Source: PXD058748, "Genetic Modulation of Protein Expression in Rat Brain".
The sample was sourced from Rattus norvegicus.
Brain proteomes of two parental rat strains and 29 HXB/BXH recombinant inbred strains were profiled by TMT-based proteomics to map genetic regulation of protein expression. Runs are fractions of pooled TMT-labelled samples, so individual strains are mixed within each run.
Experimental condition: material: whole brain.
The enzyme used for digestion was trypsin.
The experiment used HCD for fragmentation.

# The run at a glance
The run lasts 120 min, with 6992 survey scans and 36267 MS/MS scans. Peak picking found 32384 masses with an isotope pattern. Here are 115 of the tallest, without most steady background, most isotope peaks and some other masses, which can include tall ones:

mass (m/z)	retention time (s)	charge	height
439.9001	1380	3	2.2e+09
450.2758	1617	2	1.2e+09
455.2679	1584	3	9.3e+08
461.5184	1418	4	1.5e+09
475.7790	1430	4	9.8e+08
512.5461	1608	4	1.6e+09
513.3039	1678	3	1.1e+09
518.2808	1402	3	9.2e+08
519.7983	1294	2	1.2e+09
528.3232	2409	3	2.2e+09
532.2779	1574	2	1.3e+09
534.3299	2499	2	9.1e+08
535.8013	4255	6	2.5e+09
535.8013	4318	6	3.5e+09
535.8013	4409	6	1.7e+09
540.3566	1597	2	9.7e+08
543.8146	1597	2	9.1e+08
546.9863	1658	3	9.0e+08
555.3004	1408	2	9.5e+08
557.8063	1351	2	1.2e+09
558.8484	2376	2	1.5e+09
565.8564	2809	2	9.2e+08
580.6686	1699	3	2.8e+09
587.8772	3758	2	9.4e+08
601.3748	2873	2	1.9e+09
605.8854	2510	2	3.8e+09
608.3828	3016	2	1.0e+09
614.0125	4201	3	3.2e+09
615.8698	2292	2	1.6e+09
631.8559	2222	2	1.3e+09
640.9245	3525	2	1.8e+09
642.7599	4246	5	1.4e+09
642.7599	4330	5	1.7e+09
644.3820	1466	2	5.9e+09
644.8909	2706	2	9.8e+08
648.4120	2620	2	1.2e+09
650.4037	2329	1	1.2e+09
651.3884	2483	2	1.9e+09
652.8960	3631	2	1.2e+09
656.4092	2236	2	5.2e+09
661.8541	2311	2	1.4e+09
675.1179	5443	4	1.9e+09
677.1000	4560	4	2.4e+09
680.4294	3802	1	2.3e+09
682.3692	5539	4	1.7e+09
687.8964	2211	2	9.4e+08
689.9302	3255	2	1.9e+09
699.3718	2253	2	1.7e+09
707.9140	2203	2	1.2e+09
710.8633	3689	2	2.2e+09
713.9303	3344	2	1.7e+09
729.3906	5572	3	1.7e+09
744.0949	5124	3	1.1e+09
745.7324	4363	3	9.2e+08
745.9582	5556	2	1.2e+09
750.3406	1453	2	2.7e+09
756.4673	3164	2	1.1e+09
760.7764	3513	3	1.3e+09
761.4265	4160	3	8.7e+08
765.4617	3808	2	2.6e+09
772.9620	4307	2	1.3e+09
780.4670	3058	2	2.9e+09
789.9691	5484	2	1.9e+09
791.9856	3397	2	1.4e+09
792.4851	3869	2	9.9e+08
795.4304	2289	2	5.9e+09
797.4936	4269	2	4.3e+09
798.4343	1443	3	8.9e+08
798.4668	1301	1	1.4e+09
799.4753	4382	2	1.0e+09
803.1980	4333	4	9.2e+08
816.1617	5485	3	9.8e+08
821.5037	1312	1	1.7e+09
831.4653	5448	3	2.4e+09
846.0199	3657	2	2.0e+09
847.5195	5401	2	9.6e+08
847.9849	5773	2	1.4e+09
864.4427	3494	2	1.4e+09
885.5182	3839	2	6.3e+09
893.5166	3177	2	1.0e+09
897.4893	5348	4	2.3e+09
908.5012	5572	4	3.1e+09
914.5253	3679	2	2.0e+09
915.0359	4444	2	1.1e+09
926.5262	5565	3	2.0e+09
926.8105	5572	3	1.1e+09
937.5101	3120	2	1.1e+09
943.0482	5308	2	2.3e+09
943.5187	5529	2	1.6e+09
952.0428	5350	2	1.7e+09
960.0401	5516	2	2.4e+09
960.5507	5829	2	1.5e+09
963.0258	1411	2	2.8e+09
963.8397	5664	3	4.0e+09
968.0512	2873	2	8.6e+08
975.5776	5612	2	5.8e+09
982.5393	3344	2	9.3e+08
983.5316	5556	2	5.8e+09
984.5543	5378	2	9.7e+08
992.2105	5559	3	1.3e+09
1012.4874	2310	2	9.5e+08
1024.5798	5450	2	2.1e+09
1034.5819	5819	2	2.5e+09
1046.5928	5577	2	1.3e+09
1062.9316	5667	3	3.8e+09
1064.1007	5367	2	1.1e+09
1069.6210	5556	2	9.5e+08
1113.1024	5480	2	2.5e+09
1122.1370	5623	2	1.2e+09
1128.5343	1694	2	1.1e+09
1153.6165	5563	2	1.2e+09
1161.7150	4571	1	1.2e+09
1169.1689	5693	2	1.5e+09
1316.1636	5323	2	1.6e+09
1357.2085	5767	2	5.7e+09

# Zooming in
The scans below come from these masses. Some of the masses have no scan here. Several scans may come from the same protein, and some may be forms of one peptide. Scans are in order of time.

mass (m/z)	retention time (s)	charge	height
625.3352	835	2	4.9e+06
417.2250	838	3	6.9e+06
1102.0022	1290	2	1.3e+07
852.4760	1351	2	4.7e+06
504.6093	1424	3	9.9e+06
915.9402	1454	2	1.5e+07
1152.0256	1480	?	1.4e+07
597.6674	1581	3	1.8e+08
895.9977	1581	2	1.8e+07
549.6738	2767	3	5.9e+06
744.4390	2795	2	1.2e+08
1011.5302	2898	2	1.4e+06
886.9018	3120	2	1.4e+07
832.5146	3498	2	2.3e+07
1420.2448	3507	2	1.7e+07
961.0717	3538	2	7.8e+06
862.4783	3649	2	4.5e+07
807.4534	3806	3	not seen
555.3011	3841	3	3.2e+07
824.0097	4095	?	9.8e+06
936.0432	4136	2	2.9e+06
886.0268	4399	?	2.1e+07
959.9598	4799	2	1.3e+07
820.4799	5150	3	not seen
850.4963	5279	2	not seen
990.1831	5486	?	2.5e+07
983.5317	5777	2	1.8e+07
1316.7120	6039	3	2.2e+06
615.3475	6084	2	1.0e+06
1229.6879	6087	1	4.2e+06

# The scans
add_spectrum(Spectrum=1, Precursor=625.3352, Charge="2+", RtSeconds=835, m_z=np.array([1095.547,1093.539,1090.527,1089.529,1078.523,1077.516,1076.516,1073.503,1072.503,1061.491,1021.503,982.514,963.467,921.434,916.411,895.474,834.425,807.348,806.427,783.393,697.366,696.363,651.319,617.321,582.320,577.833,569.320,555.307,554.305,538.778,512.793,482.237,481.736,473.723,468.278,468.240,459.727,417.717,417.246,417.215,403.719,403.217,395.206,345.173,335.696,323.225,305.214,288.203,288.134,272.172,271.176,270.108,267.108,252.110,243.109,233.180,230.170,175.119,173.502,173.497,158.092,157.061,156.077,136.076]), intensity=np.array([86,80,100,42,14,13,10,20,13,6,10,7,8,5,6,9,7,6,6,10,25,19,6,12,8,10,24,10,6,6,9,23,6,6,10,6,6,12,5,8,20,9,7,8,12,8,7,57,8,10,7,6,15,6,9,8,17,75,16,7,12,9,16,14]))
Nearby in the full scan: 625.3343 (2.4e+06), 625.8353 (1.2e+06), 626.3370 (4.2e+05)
Fragment assignments: 175.119 y1; 288.203 y2; 417.246 y3; 554.305 y4; 468.278 b1; 582.320 b2; 696.363 b3; 417.215 b4++; 481.736 b5++; 158.092 y1-NH3; 271.176 y2-NH3; 651.319 y5-NH3; 136.076 immonium Y; 305.214 tag ion
Best candidate: [TMTpro]-YNNHEIR - almost certain

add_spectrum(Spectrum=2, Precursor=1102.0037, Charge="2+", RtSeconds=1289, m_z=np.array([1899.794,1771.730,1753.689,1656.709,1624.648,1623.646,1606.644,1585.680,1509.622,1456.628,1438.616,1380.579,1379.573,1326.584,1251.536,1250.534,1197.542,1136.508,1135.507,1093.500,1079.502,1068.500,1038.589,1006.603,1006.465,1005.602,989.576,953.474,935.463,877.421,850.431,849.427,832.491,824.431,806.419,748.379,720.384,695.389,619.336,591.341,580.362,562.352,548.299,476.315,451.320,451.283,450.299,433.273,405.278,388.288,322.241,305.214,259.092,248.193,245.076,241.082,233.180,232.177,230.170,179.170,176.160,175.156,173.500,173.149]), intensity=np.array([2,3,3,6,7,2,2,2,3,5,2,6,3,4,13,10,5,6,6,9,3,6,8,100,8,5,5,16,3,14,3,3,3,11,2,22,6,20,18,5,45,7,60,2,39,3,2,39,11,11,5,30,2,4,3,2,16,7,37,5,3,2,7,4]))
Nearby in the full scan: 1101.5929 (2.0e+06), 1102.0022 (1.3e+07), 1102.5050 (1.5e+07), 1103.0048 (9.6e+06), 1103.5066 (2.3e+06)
Fragment assignments: 451.320 y1; 580.362 y2; 695.389 y3; 824.431 y4; 953.474 y5; 1068.500 y6; 1197.542 y7; 1326.584 y8; 433.273 b1; 548.299 b2; 619.336 b3; 748.379 b4; 877.421 b5; 1006.465 b6; 1135.507 b7; 1250.534 b8; 1379.573 b9; 1623.646 b11; 562.352 y2-H2O; 806.419 y4-H2O; 935.463 y5-H2O; 405.278 a1; 591.341 a3; 720.384 a4; 849.427 a5; 1093.500 prec-NH3++; 241.082 int EE-H2O; 245.076 int ED; 259.092 int EE; 305.214 tag ion; 850.431 a5 13C; 1136.508 b7 13C; 1251.536 b8 13C
Best candidate: [TMTpro]-QDAEEEEDEEDEK[TMTpro] - almost certain

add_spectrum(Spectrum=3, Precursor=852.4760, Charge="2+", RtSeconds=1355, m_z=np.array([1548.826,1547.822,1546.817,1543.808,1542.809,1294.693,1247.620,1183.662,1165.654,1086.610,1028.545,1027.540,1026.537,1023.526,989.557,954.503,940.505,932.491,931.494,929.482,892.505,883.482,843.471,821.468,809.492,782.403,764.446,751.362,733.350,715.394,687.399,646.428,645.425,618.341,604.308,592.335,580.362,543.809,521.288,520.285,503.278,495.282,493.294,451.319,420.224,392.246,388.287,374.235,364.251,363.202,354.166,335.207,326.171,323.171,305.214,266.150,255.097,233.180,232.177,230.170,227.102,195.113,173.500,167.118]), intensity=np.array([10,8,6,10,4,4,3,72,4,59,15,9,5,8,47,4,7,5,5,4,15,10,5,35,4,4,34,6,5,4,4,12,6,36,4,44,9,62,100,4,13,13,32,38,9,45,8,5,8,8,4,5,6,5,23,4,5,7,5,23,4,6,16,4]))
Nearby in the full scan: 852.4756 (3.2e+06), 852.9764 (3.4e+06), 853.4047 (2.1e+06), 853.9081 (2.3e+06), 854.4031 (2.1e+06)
Fragment assignments: 451.319 y1; 580.362 y2; 764.446 y4; 821.468 y5; 892.505 y6; 989.557 y7; 495.282 y7++; 1086.610 y8; 543.809 y8++; 1183.662 y9; 592.335 y9++; 392.246 b1; 521.288 b2; 618.341 b3; 715.394 b4; 883.482 b6; 940.505 b7; 1165.654 y9-H2O; 1294.693 y10-H2O; 503.278 b2-H2O; 364.251 a1; 493.294 a2; 687.399 a4; 843.471 prec-H2O++; 167.118 int PP-CO; 195.113 int PP; 227.102 int EP; 266.150 int PPA; 323.171 int PPAG; 363.202 int PPPA; 420.224 int PPPAG; 305.214 tag ion
Best candidate: [TMTpro]-SEPPPAGPSEK[TMTpro] - almost certain

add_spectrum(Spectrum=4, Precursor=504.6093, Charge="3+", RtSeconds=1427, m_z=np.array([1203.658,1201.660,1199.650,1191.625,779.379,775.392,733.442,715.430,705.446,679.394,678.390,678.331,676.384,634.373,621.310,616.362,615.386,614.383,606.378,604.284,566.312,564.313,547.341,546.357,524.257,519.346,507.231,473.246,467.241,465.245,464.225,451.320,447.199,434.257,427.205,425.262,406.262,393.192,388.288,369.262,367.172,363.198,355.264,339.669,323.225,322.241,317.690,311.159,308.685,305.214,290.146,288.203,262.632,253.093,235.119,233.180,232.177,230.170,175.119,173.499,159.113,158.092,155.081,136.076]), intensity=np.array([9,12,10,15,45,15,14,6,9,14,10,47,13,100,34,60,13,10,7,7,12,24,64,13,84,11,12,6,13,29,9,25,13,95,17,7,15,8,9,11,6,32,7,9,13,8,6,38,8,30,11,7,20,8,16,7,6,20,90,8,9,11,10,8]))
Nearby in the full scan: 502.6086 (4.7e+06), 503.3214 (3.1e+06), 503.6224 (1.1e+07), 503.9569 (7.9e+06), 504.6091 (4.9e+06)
Fragment assignments: 175.119 y1; 290.146 y2; 427.205 y3; 524.257 y4; 262.632 y4++; 621.310 y5; 311.159 y5++; 678.331 y6; 339.669 y6++; 779.379 y7; 434.257 b1; 547.341 b2; 634.373 b3; 733.442 b4; 158.092 y1-NH3; 507.231 y4-NH3; 604.284 y5-NH3; 616.362 b3-H2O; 715.430 b4-H2O; 406.262 a1; 519.346 a2; 606.378 a3; 705.446 a4; 155.081 int GP; 235.119 int PH; 253.093 int HD; 447.199 int PPHD; 305.214 tag ion
Best candidate: [TMTpro]-EISVTGPPHDR - almost certain

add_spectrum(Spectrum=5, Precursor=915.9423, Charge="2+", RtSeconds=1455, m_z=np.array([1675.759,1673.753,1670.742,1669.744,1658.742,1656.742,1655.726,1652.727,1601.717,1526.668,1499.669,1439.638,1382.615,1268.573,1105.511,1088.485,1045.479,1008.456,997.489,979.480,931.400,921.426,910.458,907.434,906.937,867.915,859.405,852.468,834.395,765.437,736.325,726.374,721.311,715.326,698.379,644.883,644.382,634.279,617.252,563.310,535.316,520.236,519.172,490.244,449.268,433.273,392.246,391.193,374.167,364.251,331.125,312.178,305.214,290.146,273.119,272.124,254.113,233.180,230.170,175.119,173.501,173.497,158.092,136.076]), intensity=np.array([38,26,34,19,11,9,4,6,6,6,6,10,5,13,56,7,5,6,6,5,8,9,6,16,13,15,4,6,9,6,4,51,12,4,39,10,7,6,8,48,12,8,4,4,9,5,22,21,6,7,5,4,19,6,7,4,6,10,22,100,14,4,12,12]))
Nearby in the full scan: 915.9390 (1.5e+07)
Fragment assignments: 175.119 y1; 290.146 y2; 391.193 y3; 520.236 y4; 634.279 y5; 721.311 y6; 834.395 y7; 921.426 y8; 1008.456 y9; 1105.511 y10; 1268.573 y11; 1382.615 y12; 1439.638 y13; 392.246 b1; 449.268 b2; 563.310 b3; 726.374 b4; 910.458 b6; 997.489 b7; 158.092 y1-NH3; 273.119 y2-NH3; 374.167 y3-NH3; 617.252 y5-NH3; 1088.485 y10-NH3; 979.480 b7-H2O; 364.251 a1; 535.316 a3; 698.379 a4; 906.937 prec-H2O++; 907.434 prec-NH3++; 254.113 int PSS-H2O; 272.124 int PSS; 331.125 int SNE; 136.076 immonium Y; 305.214 tag ion
Best candidate: [TMTpro]-SGNYPSSLSNETDR - almost certain

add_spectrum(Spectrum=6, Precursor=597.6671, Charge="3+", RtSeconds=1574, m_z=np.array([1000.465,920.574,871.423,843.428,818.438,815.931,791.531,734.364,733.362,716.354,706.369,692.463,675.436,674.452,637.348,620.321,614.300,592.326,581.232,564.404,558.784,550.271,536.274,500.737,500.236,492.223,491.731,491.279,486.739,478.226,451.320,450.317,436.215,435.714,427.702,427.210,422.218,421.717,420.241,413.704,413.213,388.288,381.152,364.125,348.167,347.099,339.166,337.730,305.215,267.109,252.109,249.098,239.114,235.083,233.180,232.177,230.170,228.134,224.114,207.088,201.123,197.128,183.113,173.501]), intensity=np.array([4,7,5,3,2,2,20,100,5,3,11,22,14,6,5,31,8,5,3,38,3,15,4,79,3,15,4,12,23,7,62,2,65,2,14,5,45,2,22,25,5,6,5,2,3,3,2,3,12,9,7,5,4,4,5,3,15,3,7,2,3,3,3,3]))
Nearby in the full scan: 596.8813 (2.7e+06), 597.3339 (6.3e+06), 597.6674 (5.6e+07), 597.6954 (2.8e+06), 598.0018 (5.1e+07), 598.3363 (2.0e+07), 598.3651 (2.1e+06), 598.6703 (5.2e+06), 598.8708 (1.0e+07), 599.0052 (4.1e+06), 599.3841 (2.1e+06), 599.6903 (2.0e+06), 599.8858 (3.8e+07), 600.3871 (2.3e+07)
Fragment assignments: 451.320 y1; 564.404 y2; 692.463 y3; 791.531 y4; 920.574 y5; 420.241 b1; 491.279 b2; 620.321 b3; 734.364 b4; 871.423 b5; 436.215 b5++; 1000.465 b6; 500.737 b6++; 550.271 b7++; 614.300 b8++; 674.452 y3-H2O; 675.436 y3-NH3; 716.354 b4-H2O; 427.210 b5-H2O++; 427.702 b5-NH3++; 491.731 b6-H2O++; 492.223 b6-NH3++; 592.326 a3; 706.369 a4; 843.428 a5; 224.114 int NH-CO; 228.134 int VQ; 239.114 int HE-CO; 249.098 int HE-H2O; 252.109 int NH; 267.109 int HE; 381.152 int ENH; 305.215 tag ion
Best candidate: [TMTpro]-DAENHEVQLK[TMTpro] - almost certain

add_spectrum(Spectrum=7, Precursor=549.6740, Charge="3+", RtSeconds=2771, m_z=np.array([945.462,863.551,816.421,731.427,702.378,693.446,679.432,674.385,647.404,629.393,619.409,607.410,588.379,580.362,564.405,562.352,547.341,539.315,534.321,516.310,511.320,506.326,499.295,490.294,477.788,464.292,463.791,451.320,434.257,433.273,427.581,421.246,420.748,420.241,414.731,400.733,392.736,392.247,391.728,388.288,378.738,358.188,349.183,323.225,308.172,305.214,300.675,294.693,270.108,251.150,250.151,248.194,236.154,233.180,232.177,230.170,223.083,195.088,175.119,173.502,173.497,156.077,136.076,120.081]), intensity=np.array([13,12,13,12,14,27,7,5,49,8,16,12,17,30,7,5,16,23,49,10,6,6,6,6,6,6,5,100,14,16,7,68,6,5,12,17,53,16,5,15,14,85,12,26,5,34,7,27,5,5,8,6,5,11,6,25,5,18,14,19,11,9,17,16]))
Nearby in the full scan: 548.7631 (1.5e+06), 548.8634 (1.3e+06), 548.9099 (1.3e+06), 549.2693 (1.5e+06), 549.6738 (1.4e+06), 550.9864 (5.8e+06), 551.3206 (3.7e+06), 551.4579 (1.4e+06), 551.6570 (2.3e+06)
Fragment assignments: 451.320 y1; 580.362 y2; 693.446 y3; 863.551 y5; 433.273 b1; 534.321 b2; 647.404 b3; 392.736 b4++; 421.246 b5++; 477.788 b6++; 562.352 y2-H2O; 516.310 b2-H2O; 629.393 b3-H2O; 506.326 a2; 619.409 a3; 195.088 int HG; 251.150 int IH; 308.172 int IHG; 305.214 tag ion
Best candidate: [TMTpro]-QTIHGILEK[TMTpro] - almost certain

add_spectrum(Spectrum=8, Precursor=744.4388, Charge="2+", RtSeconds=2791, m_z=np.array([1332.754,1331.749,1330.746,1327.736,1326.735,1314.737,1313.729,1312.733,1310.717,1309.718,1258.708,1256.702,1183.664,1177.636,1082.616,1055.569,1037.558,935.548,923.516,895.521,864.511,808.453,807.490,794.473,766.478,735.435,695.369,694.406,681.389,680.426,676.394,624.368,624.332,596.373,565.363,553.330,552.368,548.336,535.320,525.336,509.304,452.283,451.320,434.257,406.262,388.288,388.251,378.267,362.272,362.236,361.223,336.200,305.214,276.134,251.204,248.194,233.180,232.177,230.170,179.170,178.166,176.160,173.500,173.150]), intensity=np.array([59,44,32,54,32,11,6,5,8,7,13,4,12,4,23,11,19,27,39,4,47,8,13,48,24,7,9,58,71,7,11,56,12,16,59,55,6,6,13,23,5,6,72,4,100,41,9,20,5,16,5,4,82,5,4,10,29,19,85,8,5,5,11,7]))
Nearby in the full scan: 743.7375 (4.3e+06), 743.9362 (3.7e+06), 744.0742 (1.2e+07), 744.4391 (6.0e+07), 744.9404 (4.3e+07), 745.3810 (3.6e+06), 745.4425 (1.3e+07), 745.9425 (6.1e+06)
Fragment assignments: 451.320 y1; 552.368 y2; 680.426 y3; 452.283 b1; 509.304 b2; 624.332 b3; 695.369 b4; 808.453 b5; 1037.558 b7; 388.251 y4-H2O++; 735.435 prec-H2O++; 305.214 tag ion
Best candidate: [TMTpro]-FGDAIQTK[TMTpro] - highly likely

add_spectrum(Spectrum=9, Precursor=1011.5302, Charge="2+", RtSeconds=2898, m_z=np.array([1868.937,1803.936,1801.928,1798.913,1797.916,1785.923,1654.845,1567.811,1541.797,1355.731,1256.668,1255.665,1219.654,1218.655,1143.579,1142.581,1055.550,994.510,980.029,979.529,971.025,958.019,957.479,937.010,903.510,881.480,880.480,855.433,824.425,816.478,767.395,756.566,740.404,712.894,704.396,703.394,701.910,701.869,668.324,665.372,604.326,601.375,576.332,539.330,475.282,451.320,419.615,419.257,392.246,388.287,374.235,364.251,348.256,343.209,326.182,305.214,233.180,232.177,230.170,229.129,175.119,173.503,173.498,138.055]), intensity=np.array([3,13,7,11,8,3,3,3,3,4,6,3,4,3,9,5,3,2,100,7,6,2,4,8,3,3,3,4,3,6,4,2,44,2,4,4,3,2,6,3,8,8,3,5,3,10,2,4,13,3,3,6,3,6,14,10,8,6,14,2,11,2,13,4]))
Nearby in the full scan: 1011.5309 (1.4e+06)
Fragment assignments: 175.119 y1; 343.209 y3; 539.330 y5; 740.404 y8; 855.433 y9; 1055.550 y11; 1142.581 y12; 1255.665 y13; 392.246 b1; 668.324 b3; 767.395 b4; 880.480 b5; 229.129 y2-NH3; 326.182 y3-NH3; 665.372 y7-H2O; 475.282 b2-CH4SO; 604.326 b3-CH4SO; 703.394 b4-CH4SO; 816.478 b5-CH4SO; 903.510 b6-CH4SO; 1218.655 b9-CH4SO; 364.251 a1; 979.529 prec-CH4SO++; 305.214 tag ion; 881.480 b5 13C; 1219.654 b9-CH4SO 13C
Best candidate: [TMTpro]-SM[Oxidation]EVLSVTDGGSPVPAR - almost certain

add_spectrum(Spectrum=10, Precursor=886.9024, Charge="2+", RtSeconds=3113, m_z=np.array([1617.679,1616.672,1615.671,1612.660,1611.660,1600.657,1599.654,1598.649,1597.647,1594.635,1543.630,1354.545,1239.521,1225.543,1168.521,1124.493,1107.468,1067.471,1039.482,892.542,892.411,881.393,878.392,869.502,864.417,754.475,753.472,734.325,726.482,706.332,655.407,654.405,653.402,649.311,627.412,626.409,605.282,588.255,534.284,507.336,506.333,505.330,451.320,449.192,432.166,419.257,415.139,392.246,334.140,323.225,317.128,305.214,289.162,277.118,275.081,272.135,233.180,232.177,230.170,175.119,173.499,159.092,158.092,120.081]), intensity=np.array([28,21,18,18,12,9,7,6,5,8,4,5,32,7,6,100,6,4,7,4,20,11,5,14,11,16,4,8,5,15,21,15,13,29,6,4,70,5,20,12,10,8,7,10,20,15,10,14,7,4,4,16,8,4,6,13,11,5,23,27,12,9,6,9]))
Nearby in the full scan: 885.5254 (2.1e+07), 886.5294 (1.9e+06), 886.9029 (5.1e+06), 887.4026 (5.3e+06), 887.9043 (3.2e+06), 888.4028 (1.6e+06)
Fragment assignments: 175.119 y1; 289.162 y2; 449.192 y3; 605.282 y5; 734.325 y6; 881.393 y7; 1067.471 y8; 1124.493 y9; 1239.521 y10; 1354.545 y11; 419.257 b1; 534.284 b2; 649.311 b3; 706.332 b4; 892.411 b5; 1039.482 b6; 1168.521 b7; 1225.543 b8; 158.092 y1-NH3; 272.135 y2-NH3; 432.166 y3-NH3; 588.255 y5-NH3; 1107.468 y9-NH3; 864.417 a5; 878.392 prec-NH3++; 275.081 int C[Carbamidomethyl]N; 277.118 int FE; 317.128 int GVC[Carbamidomethyl]; 334.140 int FEG; 120.081 immonium F; 159.092 immonium W; 305.214 tag ion
Best candidate: [TMTpro]-NDDGWFEGVC[Carbamidomethyl]NR - almost certain

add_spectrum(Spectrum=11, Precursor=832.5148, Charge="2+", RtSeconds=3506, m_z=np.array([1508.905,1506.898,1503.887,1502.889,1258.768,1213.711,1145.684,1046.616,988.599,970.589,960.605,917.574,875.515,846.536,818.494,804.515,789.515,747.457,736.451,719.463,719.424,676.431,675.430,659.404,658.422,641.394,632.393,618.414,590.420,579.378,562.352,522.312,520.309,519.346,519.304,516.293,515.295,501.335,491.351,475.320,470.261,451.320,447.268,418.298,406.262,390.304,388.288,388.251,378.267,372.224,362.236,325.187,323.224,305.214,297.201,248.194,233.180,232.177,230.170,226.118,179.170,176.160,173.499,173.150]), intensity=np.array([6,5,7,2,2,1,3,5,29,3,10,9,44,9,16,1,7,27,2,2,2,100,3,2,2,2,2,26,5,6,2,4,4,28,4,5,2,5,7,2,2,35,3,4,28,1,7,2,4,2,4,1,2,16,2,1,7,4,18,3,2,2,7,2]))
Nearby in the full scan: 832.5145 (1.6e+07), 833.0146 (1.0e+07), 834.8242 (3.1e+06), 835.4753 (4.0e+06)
Fragment assignments: 451.320 y1; 579.378 y2; 676.431 y3; 789.515 y4; 846.536 y5; 917.574 y6; 1046.616 y7; 1145.684 y8; 1258.768 y9; 406.262 b1; 519.346 b2; 618.414 b3; 747.457 b4; 818.494 b5; 875.515 b6; 988.599 b7; 1213.711 b9; 562.352 y2-NH3; 658.422 y3-H2O; 659.404 y3-NH3; 515.295 y7-NH3++; 501.335 b2-H2O; 970.589 b7-H2O; 378.267 a1; 491.351 a2; 590.420 a3; 719.463 a4; 960.605 a7; 226.118 int PQ; 305.214 tag ion
Best candidate: [TMTpro]-TLVEAGLPQK[TMTpro] - almost certain

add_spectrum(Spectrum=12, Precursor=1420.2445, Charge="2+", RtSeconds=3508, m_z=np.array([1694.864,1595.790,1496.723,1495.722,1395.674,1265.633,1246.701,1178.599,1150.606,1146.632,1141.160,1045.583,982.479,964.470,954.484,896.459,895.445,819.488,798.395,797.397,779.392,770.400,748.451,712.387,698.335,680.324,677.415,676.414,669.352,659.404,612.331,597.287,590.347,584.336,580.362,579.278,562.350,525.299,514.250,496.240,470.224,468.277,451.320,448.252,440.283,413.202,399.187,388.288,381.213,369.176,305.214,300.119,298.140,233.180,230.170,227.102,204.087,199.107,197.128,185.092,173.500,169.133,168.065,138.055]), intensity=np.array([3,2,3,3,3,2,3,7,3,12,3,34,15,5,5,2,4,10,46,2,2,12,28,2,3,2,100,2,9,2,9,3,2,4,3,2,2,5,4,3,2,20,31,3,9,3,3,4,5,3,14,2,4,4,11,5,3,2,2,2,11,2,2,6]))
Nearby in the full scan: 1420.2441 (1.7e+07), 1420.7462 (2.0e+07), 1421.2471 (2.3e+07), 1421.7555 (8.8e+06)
Fragment assignments: 451.320 y1; 580.362 y2; 677.415 y3; 748.451 y4; 819.488 y5; 1045.583 y7; 1146.632 y8; 468.277 b1; 525.299 b2; 612.331 b3; 669.352 b4; 798.395 b5; 895.445 b6; 982.479 b7; 1178.599 b9; 1265.633 b10; 1495.722 b12; 562.350 y2-H2O; 659.404 y3-H2O; 964.470 b7-H2O; 440.283 a1; 584.336 a3; 770.400 a5; 954.484 a7; 1150.606 a9; 169.133 int PV-CO; 185.092 int PS; 197.128 int PV; 199.107 int TP; 227.102 int EP; 298.140 int PEA; 369.176 int PEAA; 381.213 int PSPV; 399.187 int TPEA; 413.202 int PVSE; 514.250 int PVSET; 597.287 int PSPVSE; 305.214 tag ion; 1496.723 b12 13C
Best candidate: [TMTpro]-YGSGEPSPVSETVVTPEAAPEK[TMTpro] - almost certain

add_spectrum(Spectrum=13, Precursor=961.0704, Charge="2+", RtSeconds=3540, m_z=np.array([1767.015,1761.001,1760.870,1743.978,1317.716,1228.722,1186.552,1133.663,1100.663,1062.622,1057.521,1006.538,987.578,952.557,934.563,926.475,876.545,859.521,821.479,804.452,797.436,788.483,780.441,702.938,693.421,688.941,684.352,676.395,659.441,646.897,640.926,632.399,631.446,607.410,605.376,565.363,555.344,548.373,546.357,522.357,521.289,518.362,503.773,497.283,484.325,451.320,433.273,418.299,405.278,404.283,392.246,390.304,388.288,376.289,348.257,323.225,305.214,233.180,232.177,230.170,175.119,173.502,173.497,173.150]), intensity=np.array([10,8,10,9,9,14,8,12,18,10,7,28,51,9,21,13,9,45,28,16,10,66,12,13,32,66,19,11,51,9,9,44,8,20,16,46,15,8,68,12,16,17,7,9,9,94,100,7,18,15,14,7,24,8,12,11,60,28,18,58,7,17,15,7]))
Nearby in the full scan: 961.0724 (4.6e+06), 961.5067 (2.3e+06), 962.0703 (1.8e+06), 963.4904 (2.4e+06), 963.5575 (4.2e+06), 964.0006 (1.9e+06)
Fragment assignments: 451.320 y1; 565.363 y2; 693.421 y3; 821.479 y4; 934.563 y5; 1062.622 y6; 1133.663 y7; 433.273 b1; 546.357 b2; 659.441 b3; 788.483 b4; 859.521 b5; 987.578 b6; 1100.663 b7; 1228.722 b8; 676.395 y3-NH3; 804.452 y4-NH3; 405.278 a1; 518.362 a2; 631.446 a3; 952.557 prec-NH3++; 305.214 tag ion
Best candidate: [TMTpro]-QLLEAQLQQNK[TMTpro] - almost certain

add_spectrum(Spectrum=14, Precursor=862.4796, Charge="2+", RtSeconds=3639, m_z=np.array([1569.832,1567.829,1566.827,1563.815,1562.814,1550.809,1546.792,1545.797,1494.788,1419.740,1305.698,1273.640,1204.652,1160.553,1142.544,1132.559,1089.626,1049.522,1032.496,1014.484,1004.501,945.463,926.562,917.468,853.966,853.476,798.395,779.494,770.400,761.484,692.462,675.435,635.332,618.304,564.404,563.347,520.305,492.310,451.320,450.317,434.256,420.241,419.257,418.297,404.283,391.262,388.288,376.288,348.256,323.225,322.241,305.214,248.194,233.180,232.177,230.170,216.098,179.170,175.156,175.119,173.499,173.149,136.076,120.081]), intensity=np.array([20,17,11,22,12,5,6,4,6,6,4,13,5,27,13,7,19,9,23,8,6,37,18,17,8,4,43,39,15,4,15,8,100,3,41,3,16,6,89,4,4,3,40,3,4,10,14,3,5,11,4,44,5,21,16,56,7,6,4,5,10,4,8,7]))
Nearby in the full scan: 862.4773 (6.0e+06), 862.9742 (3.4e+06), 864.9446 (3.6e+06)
Fragment assignments: 451.320 y1; 564.404 y2; 692.462 y3; 779.494 y4; 926.562 y5; 1089.626 y6; 1204.652 y7; 1305.698 y8; 419.257 b1; 520.305 b2; 635.332 b3; 798.395 b4; 945.463 b5; 1032.496 b6; 1160.553 b7; 1273.640 b8; 675.435 y3-NH3; 761.484 y4-H2O; 618.304 b3-NH3; 1014.484 b6-H2O; 1142.544 b7-H2O; 391.262 a1; 492.310 a2; 770.400 a4; 917.468 a5; 1004.501 a6; 1132.559 a7; 853.476 prec-H2O++; 853.966 prec-NH3++; 216.098 int SQ; 120.081 immonium F; 136.076 immonium Y; 305.214 tag ion
Best candidate: [TMTpro]-NTDYFSQLK[TMTpro] - almost certain

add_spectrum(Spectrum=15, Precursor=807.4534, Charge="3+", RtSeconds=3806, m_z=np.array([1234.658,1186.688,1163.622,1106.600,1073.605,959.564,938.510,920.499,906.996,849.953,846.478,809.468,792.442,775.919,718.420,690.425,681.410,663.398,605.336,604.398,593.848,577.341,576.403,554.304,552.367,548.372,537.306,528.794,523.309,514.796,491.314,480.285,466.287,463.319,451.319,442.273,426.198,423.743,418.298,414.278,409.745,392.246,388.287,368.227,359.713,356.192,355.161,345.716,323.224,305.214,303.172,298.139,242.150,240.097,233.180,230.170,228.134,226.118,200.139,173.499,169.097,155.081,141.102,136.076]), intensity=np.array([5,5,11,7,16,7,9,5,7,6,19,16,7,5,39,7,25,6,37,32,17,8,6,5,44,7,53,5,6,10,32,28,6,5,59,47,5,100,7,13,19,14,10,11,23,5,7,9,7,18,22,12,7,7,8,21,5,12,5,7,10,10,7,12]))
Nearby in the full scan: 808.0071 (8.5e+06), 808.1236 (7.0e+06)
Fragment assignments: 451.319 y1; 552.367 y2; 681.410 y3; 809.468 y4; 938.510 y5; 1106.600 y7; 1163.622 y8; 1234.658 y9; 442.273 b1; 605.336 b2; 303.172 b2++; 718.420 b3; 359.713 b3++; 846.478 b4; 423.743 b4++; 959.564 b5; 480.285 b5++; 1073.605 b6; 537.306 b6++; 1186.688 b7; 593.848 b7++; 663.398 y3-H2O; 792.442 y4-NH3; 920.499 y5-H2O; 528.794 b6-NH3++; 414.278 a1; 577.341 a2; 690.425 a3; 141.102 int PA-CO; 155.081 int GP; 169.097 int PA; 200.139 int LN-CO; 226.118 int AGP; 228.134 int LN; 242.150 int LQ; 298.139 int PAE; 355.161 int GPAE; 356.192 int QLN; 426.198 int PAEQ; 136.076 immonium Y; 305.214 tag ion
Best candidate: [TMTpro]-HYLQLNLAGPAEQETK[TMTpro] - almost certain

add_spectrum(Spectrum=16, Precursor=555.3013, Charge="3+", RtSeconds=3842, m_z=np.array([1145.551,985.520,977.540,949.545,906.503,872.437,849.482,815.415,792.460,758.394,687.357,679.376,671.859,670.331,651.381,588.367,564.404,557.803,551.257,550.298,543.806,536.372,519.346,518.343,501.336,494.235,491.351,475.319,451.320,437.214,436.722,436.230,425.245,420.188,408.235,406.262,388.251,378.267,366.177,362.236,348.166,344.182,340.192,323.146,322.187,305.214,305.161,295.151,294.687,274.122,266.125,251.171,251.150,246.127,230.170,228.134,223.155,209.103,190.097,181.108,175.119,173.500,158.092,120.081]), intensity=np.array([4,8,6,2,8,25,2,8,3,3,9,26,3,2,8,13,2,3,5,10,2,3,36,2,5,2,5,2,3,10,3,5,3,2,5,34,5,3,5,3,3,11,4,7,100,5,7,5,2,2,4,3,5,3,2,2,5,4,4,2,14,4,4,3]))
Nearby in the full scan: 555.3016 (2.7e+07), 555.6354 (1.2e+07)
Fragment assignments: 175.119 y1; 322.187 y2; 437.214 y3; 550.298 y4; 687.357 y5; 344.182 y5++; 758.394 y6; 815.415 y7; 872.437 y8; 436.722 y8++; 985.520 y9; 1145.551 y10; 406.262 b1; 519.346 b2; 679.376 b3; 792.460 b4; 849.482 b5; 906.503 b6; 977.540 b7; 557.803 b8++; 671.859 b10++; 158.092 y1-NH3; 305.161 y2-NH3; 420.188 y3-NH3; 670.331 y5-NH3; 501.336 b2-H2O; 378.267 a1; 491.351 a2; 651.381 a3; 949.545 a7; 181.108 int AH-CO; 209.103 int AH; 223.155 int HI-CO; 228.134 int LGG; 246.127 int LC[Carbamidomethyl]-CO; 251.150 int HI; 266.125 int GAH; 274.122 int LC[Carbamidomethyl]; 323.146 int GGAH; 366.177 int HID; 120.081 immonium F; 305.214 tag ion
Best candidate: [TMTpro]-TLC[Carbamidomethyl]LGGAHIDFR - almost certain

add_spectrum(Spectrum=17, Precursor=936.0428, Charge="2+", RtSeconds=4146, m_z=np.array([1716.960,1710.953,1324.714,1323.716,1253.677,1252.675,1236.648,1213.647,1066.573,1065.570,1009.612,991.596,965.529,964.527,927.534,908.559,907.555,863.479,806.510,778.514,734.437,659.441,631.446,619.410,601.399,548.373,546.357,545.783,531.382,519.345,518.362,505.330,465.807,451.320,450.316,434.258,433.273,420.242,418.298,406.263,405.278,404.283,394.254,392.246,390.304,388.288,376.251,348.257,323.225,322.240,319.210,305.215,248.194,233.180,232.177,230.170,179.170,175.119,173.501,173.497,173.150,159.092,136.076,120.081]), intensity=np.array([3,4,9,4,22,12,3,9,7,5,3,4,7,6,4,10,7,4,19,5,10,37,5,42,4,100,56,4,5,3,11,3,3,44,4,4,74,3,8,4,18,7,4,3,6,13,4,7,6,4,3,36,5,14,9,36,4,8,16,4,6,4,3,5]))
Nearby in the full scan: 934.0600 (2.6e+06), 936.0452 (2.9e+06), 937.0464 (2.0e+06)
Fragment assignments: 451.320 y1; 548.373 y2; 619.410 y3; 734.437 y4; 863.479 y5; 964.527 y6; 1065.570 y7; 433.273 b1; 546.357 b2; 659.441 b3; 806.510 b4; 907.555 b5; 1252.675 b8; 1323.716 b9; 601.399 y3-H2O; 405.278 a1; 518.362 a2; 631.446 a3; 778.514 a4; 927.534 prec-NH3++; 120.081 immonium F; 305.215 tag ion; 965.529 y6 13C
Best candidate: [TMTpro]-QLLFTTEDAPK[TMTpro] - almost certain

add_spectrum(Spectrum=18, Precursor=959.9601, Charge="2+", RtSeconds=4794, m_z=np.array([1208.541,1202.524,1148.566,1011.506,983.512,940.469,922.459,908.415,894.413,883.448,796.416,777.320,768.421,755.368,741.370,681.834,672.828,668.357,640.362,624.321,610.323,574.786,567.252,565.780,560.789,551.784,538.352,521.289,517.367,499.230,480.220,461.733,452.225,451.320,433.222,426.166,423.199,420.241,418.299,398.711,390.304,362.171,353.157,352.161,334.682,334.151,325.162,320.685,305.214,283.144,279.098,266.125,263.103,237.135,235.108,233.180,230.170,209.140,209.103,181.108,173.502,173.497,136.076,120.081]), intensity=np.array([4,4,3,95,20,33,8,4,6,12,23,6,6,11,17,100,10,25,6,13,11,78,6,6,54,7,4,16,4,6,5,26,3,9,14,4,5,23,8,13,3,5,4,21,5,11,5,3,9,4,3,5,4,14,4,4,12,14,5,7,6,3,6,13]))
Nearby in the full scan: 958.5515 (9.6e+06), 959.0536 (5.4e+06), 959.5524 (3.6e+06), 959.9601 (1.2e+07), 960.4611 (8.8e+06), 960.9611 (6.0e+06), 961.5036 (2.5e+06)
Fragment assignments: 908.415 y7; 420.241 b1; 521.289 b2; 668.357 b3; 796.416 b4; 883.448 b5; 940.469 b6; 1011.506 b7; 1148.566 b8; 574.786 b8++; 624.321 b9++; 681.834 b10++; 755.368 b11++; 894.413 b13++; 922.459 b6-H2O; 565.780 b8-H2O++; 672.828 b10-H2O++; 640.362 a3; 768.421 a4; 983.512 a7; 181.108 int AH-CO; 209.103 int AH; 209.140 int HV-CO; 235.108 int DF-CO; 237.135 int HV; 263.103 int DF; 266.125 int GAH; 279.098 int YD; 352.161 int HVD; 353.157 int SGAH; 362.171 int VDF; 423.199 int AHVD; 426.166 int DFY; 499.230 int HVDF; 120.081 immonium F; 136.076 immonium Y; 305.214 tag ion
Best candidate: [TMTpro]-DTFQSGAHVDFYDI - almost certain

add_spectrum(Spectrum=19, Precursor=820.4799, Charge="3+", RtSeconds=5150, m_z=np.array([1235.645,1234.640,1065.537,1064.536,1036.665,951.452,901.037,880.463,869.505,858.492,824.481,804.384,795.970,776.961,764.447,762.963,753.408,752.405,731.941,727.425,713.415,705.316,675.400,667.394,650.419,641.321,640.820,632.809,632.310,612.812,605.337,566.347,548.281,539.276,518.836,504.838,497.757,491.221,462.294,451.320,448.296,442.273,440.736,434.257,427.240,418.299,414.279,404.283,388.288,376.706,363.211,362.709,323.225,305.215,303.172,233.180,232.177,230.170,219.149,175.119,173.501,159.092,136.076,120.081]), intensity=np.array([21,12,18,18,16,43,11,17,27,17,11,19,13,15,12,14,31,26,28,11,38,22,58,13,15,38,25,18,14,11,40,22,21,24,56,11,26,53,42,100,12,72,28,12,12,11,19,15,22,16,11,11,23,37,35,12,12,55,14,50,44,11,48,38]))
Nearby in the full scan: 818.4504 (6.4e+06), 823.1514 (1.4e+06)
Fragment assignments: 451.320 y1; 566.347 y2; 713.415 y3; 869.505 y5; 462.294 b3++; 1036.665 b4; 518.836 b4++; 675.400 b7++; 731.941 b8++; 795.970 b9++; 824.481 b10++; 120.081 immonium F; 305.215 tag ion
Best candidate: [TMTpro]-K[TMTpro]GELPSELQGVFDK[TMTpro] - almost certain

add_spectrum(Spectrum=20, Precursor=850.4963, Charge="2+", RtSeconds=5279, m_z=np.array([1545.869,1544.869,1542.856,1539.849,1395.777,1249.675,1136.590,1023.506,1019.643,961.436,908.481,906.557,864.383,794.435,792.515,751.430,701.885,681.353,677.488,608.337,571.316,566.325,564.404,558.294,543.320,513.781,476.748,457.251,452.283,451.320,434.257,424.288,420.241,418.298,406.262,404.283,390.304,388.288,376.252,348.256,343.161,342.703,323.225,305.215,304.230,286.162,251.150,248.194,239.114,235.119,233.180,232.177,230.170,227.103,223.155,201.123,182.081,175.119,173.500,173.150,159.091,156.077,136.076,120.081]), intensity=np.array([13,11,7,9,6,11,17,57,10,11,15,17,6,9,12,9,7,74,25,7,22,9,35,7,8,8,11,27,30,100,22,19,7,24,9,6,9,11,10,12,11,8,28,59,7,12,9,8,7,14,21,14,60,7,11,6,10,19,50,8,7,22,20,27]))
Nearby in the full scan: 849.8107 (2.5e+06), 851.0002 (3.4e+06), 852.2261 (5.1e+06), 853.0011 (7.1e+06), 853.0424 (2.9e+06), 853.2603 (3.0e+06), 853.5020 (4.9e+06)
Fragment assignments: 451.320 y1; 564.404 y2; 677.488 y3; 792.515 y4; 906.557 y5; 1019.643 y6; 452.283 b1; 566.325 b2; 681.353 b3; 794.435 b4; 908.481 b5; 1023.506 b6; 1136.590 b7; 1249.675 b8; 424.288 a1; 343.161 int NDI; 120.081 immonium F; 305.215 tag ion
Best candidate: [TMTpro]-FNDINDILK[TMTpro] - almost certain

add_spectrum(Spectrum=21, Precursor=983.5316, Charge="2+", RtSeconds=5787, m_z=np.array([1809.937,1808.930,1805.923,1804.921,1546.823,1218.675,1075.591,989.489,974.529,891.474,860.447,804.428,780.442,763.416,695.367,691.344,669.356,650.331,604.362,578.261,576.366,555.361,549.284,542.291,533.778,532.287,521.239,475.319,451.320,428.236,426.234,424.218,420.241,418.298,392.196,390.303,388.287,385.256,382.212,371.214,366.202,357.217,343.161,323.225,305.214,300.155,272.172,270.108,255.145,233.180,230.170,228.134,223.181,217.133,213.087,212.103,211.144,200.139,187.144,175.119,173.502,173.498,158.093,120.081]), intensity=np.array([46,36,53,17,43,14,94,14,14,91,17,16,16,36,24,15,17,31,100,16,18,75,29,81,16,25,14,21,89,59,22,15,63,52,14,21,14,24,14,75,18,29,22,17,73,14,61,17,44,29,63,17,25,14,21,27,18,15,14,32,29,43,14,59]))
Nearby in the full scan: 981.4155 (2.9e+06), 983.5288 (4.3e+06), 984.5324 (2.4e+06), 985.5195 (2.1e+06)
Fragment assignments: 175.119 y1; 272.172 y2; 385.256 y3; 555.361 y5; 1075.591 y9; 1546.823 y13; 420.241 b1; 549.284 b2; 650.331 b3; 763.416 b4; 891.474 b5; 158.093 y1-NH3; 255.145 y2-NH3; 974.529 prec-H2O++; 300.155 int EGL; 392.196 int PFF; 521.239 int PFFE; 578.261 int PFFEG; 691.344 int PFFEGL; 120.081 immonium F; 305.214 tag ion
Best candidate: [TMTpro]-DETLQPFFEGLLPR - almost certain

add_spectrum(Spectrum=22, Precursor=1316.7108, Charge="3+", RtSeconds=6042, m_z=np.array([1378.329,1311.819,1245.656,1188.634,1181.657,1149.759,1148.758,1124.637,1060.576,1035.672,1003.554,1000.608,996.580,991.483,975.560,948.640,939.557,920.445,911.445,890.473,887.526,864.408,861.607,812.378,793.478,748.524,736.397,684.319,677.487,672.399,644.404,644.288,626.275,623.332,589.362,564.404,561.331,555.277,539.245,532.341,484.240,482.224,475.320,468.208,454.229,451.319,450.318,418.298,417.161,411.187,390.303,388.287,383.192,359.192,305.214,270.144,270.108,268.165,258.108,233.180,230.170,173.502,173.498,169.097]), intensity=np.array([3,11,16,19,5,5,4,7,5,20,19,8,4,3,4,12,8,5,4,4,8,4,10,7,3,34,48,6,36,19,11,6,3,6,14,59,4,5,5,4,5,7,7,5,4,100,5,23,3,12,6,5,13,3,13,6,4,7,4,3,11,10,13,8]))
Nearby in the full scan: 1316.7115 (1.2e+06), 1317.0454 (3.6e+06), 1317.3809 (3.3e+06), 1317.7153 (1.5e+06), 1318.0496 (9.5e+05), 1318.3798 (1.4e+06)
Fragment assignments: 451.319 y1; 564.404 y2; 677.487 y3; 748.524 y4; 861.607 y5; 948.640 y6; 1035.672 y7; 1148.758 y8; 1311.819 y9; 418.298 b1; 475.320 b2; 532.341 b3; 589.362 b4; 736.397 b5; 890.473 b7; 1003.554 b8; 1060.576 b9; 1188.634 b10; 1245.656 b11; 672.399 b5-CH4SO; 939.557 b8-CH4SO; 996.580 b9-CH4SO; 1124.637 b10-CH4SO; 1181.657 b11-CH4SO; 390.303 a1; 975.560 a8; 169.097 int AP; 258.108 int EQ; 268.165 int PGL; 359.192 int SSLA; 383.192 int PAVD; 411.187 int PPTD; 417.161 int DTAE; 482.224 int PPTDA; 484.240 int PAVDT; 555.277 int PAVDTA; 305.214 tag ion; 1149.759 y8 13C
Best candidate: [TMTpro]-LGGGM[Oxidation]PGLGQGPPTDAPAVDTAEQVYISSLALLK[TMTpro] - almost certain

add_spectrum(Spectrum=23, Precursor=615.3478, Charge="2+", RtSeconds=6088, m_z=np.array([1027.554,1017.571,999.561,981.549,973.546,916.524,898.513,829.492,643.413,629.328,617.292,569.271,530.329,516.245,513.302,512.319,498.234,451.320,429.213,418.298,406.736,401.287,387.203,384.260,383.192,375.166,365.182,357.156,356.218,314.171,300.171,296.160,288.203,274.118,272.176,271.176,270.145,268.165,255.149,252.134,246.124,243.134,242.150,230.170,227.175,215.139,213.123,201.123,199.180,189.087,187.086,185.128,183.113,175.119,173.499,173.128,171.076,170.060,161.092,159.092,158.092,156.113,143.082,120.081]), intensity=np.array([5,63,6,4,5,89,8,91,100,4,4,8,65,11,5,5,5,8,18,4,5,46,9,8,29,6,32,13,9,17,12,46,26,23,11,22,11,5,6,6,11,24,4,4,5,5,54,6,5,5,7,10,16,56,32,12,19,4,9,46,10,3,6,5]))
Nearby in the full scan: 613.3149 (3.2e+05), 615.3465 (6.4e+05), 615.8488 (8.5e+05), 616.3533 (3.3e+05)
Fragment assignments: 175.119 y1; 288.203 y2; 401.287 y3; 530.329 y4; 643.413 y5; 829.492 y6; 916.524 y7; 1017.571 y8; 213.123 b2; 314.171 b3; 158.092 y1-NH3; 271.176 y2-NH3; 384.260 y3-NH3; 512.319 y4-H2O; 513.302 y4-NH3; 406.736 y6-NH3++; 898.513 y7-H2O; 999.561 y8-H2O; 296.160 b3-H2O; 383.192 b4-H2O; 569.271 b5-H2O; 185.128 a2; 161.092 int TS-CO; 171.076 int TS-H2O; 173.128 int VT-CO; 183.113 int VT-H2O; 189.087 int TS; 199.180 int IL-CO; 201.123 int VT; 215.139 int LE-CO; 227.175 int IL; 243.134 int LE; 246.124 int SW-CO; 272.176 int WL-CO; 274.118 int SW; 300.171 int WL; 356.218 int LEI; 357.156 int TSW-H2O; 375.166 int TSW; 387.203 int SWL; 429.213 int WLE; 516.245 int SWLE; 159.092 immonium W
Best candidate: [Acetyl]-AVTSWLEILR - almost certain

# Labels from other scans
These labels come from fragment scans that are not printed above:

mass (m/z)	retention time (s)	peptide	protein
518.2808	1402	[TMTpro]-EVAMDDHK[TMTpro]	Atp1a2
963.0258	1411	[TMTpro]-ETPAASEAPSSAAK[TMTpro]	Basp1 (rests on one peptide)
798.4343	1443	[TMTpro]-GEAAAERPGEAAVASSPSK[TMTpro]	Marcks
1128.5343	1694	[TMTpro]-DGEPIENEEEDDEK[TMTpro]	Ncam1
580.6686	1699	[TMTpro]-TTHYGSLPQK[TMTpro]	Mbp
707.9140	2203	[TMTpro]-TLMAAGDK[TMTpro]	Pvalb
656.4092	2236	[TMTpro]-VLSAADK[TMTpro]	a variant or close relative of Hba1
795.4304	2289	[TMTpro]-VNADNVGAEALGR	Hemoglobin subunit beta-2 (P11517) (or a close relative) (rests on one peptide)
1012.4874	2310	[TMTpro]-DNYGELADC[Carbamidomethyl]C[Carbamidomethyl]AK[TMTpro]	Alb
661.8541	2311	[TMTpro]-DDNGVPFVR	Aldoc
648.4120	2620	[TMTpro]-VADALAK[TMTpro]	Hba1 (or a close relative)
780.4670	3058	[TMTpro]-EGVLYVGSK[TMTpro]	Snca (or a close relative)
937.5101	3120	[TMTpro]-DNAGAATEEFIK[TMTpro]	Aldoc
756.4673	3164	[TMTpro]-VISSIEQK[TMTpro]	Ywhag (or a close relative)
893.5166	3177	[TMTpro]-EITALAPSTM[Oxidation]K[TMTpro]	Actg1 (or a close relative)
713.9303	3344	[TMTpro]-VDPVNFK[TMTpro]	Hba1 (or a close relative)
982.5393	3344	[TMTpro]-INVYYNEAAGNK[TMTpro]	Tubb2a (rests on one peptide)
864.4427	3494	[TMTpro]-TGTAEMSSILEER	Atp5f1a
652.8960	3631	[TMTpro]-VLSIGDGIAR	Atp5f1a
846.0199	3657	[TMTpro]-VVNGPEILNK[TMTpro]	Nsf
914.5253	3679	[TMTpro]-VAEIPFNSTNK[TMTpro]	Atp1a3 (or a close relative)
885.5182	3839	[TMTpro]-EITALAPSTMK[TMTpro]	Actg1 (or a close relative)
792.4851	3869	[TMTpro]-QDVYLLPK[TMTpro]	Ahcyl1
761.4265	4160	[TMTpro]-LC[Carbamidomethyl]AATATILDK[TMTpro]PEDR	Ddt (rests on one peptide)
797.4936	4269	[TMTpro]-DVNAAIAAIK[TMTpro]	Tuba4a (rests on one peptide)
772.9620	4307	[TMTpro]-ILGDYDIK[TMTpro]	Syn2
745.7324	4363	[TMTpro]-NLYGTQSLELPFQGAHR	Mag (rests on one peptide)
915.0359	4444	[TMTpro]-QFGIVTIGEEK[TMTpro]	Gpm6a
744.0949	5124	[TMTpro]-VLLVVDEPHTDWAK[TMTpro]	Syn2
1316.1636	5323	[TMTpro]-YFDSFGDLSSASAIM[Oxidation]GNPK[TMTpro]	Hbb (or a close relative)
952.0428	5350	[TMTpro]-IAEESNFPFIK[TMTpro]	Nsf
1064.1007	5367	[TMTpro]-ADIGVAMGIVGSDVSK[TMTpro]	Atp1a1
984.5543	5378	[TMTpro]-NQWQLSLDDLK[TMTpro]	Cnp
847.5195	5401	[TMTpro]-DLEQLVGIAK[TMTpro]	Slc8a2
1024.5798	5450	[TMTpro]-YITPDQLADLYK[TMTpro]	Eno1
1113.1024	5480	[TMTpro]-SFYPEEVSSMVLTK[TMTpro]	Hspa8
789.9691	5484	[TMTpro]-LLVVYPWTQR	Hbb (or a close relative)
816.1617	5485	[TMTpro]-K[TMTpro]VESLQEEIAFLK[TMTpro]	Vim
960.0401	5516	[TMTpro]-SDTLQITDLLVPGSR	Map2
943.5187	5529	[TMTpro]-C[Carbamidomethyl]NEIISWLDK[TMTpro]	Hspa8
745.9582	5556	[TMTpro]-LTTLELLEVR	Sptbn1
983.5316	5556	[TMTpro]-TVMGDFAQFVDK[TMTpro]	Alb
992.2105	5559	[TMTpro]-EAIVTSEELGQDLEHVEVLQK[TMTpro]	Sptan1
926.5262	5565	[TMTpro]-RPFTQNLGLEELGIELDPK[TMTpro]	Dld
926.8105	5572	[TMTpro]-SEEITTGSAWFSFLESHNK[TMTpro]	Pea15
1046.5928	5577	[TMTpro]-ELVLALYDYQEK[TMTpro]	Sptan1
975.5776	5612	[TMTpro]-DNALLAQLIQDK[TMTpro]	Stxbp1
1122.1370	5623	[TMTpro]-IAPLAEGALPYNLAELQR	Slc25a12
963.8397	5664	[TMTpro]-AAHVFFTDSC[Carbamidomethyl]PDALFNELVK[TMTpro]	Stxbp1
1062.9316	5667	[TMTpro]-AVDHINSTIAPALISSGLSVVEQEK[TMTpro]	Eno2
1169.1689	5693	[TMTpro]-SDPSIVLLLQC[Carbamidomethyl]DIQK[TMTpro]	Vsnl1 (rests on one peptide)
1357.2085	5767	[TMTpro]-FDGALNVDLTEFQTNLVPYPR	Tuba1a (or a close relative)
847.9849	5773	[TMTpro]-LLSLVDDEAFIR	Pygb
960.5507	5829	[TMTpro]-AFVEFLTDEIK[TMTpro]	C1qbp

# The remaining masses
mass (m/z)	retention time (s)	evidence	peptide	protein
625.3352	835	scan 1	[TMTpro]-YNNHEIR	Syncrip
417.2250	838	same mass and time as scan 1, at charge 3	[TMTpro]-YNNHEIR	Syncrip
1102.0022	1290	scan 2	[TMTpro]-QDAEEEEDEEDEK[TMTpro]	Nudc
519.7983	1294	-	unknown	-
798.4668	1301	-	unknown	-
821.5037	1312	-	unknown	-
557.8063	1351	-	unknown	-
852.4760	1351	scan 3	[TMTpro]-SEPPPAGPSEK[TMTpro]	Shank1
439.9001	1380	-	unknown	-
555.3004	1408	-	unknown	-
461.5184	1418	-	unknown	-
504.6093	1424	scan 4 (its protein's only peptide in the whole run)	[TMTpro]-EISVTGPPHDR	Eif2ak2 (rests on one peptide)
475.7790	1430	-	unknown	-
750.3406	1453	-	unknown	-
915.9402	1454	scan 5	[TMTpro]-SGNYPSSLSNETDR	Lancl2
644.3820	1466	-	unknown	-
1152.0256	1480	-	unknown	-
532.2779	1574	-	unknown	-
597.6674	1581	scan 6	[TMTpro]-DAENHEVQLK[TMTpro]	Nudc
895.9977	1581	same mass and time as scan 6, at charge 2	[TMTpro]-DAENHEVQLK[TMTpro]	Nudc
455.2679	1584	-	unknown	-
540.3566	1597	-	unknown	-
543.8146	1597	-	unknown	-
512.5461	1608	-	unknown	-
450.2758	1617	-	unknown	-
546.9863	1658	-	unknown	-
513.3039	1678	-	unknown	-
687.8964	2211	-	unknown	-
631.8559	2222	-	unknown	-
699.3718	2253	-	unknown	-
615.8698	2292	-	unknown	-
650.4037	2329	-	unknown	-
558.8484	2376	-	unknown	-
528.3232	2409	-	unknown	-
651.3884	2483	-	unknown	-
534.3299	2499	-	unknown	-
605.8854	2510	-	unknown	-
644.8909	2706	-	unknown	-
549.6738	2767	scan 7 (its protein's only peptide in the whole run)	[TMTpro]-QTIHGILEK[TMTpro]	Tigar (rests on one peptide)
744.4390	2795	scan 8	[TMTpro]-FGDAIQTK[TMTpro]	Golgb1
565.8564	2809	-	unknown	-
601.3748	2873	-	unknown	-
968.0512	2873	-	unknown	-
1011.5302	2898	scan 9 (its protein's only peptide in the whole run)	[TMTpro]-SM[Oxidation]EVLSVTDGGSPVPAR	Brsk2 (rests on one peptide)
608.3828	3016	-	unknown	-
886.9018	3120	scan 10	[TMTpro]-NDDGWFEGVC[Carbamidomethyl]NR	Abi1
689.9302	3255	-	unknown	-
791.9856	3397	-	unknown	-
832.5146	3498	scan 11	[TMTpro]-TLVEAGLPQK[TMTpro]	a variant or close relative of Syncrip
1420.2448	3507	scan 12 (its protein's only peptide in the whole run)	[TMTpro]-YGSGEPSPVSETVVTPEAAPEK[TMTpro]	Neural cell adhesion molecule L1 (A6KRU7) (rests on one peptide)
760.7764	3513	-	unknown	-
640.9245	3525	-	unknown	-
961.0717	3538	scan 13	[TMTpro]-QLLEAQLQQNK[TMTpro]	Golgb1
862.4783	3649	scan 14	[TMTpro]-NTDYFSQLK[TMTpro]	Nt5c3a
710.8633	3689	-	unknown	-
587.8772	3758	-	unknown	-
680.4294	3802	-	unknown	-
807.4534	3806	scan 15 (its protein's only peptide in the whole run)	[TMTpro]-HYLQLNLAGPAEQETK[TMTpro]	Slc29a1 (rests on one peptide)
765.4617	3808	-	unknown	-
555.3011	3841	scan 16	[TMTpro]-TLC[Carbamidomethyl]LGGAHIDFR	Shank1
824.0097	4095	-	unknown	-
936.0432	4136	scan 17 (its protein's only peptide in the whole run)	[TMTpro]-QLLFTTEDAPK[TMTpro]	Sfxn4 (rests on one peptide)
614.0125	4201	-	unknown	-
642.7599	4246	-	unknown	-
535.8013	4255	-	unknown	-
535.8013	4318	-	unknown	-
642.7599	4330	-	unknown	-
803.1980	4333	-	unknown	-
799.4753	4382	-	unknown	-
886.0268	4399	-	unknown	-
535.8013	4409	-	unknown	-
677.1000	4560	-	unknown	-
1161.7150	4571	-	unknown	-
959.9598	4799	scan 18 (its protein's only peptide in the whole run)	[TMTpro]-DTFQSGAHVDFYDI	Spr (rests on one peptide)
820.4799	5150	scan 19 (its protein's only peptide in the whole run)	[TMTpro]-K[TMTpro]GELPSELQGVFDK[TMTpro]	Ubxn2a (rests on one peptide)
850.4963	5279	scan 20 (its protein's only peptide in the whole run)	[TMTpro]-FNDINDILK[TMTpro]	Abca1 (rests on one peptide)
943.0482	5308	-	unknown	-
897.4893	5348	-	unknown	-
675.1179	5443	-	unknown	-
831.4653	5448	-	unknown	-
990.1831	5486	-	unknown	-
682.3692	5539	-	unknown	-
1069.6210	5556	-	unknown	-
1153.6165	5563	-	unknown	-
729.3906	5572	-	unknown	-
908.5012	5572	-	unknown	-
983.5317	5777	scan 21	[TMTpro]-DETLQPFFEGLLPR	Pre-mRNA-splicing factor CWC22 homolog (A0ABK0LMI9)
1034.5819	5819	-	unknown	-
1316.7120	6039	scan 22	[TMTpro]-LGGGM[Oxidation]PGLGQGPPTDAPAVDTAEQVYISSLALLK[TMTpro]	Psmd14
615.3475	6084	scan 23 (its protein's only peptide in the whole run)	[Acetyl]-AVTSWLEILR	Dpcd (rests on one peptide)
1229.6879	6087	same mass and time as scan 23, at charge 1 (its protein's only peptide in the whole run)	[Acetyl]-AVTSWLEILR	Dpcd (rests on one peptide)

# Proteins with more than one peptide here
- Scans 1 and 11: 2 peptides of Heterogeneous nuclear ribonucleoprotein Q (Syncrip, Q7TP47) or of its close relatives.
- Scans 2 and 6: 2 peptides of Nuclear migration protein nudC (Nudc, Q63525). These scans cover residues 124-133 and 143-155 of its 332 residues.
- Scans 3 and 16: 2 peptides of SH3 and multiple ankyrin repeat domains protein 1 (Shank1, Q9WV48). These scans cover residues 232-243 and 1147-1157 of its 2167 residues.
- Scans 8 and 13: 2 peptides of Golgin B1 (Golgb1, G3V6A8). These scans cover residues 2192-2199 and 2530-2540 of its 3228 residues.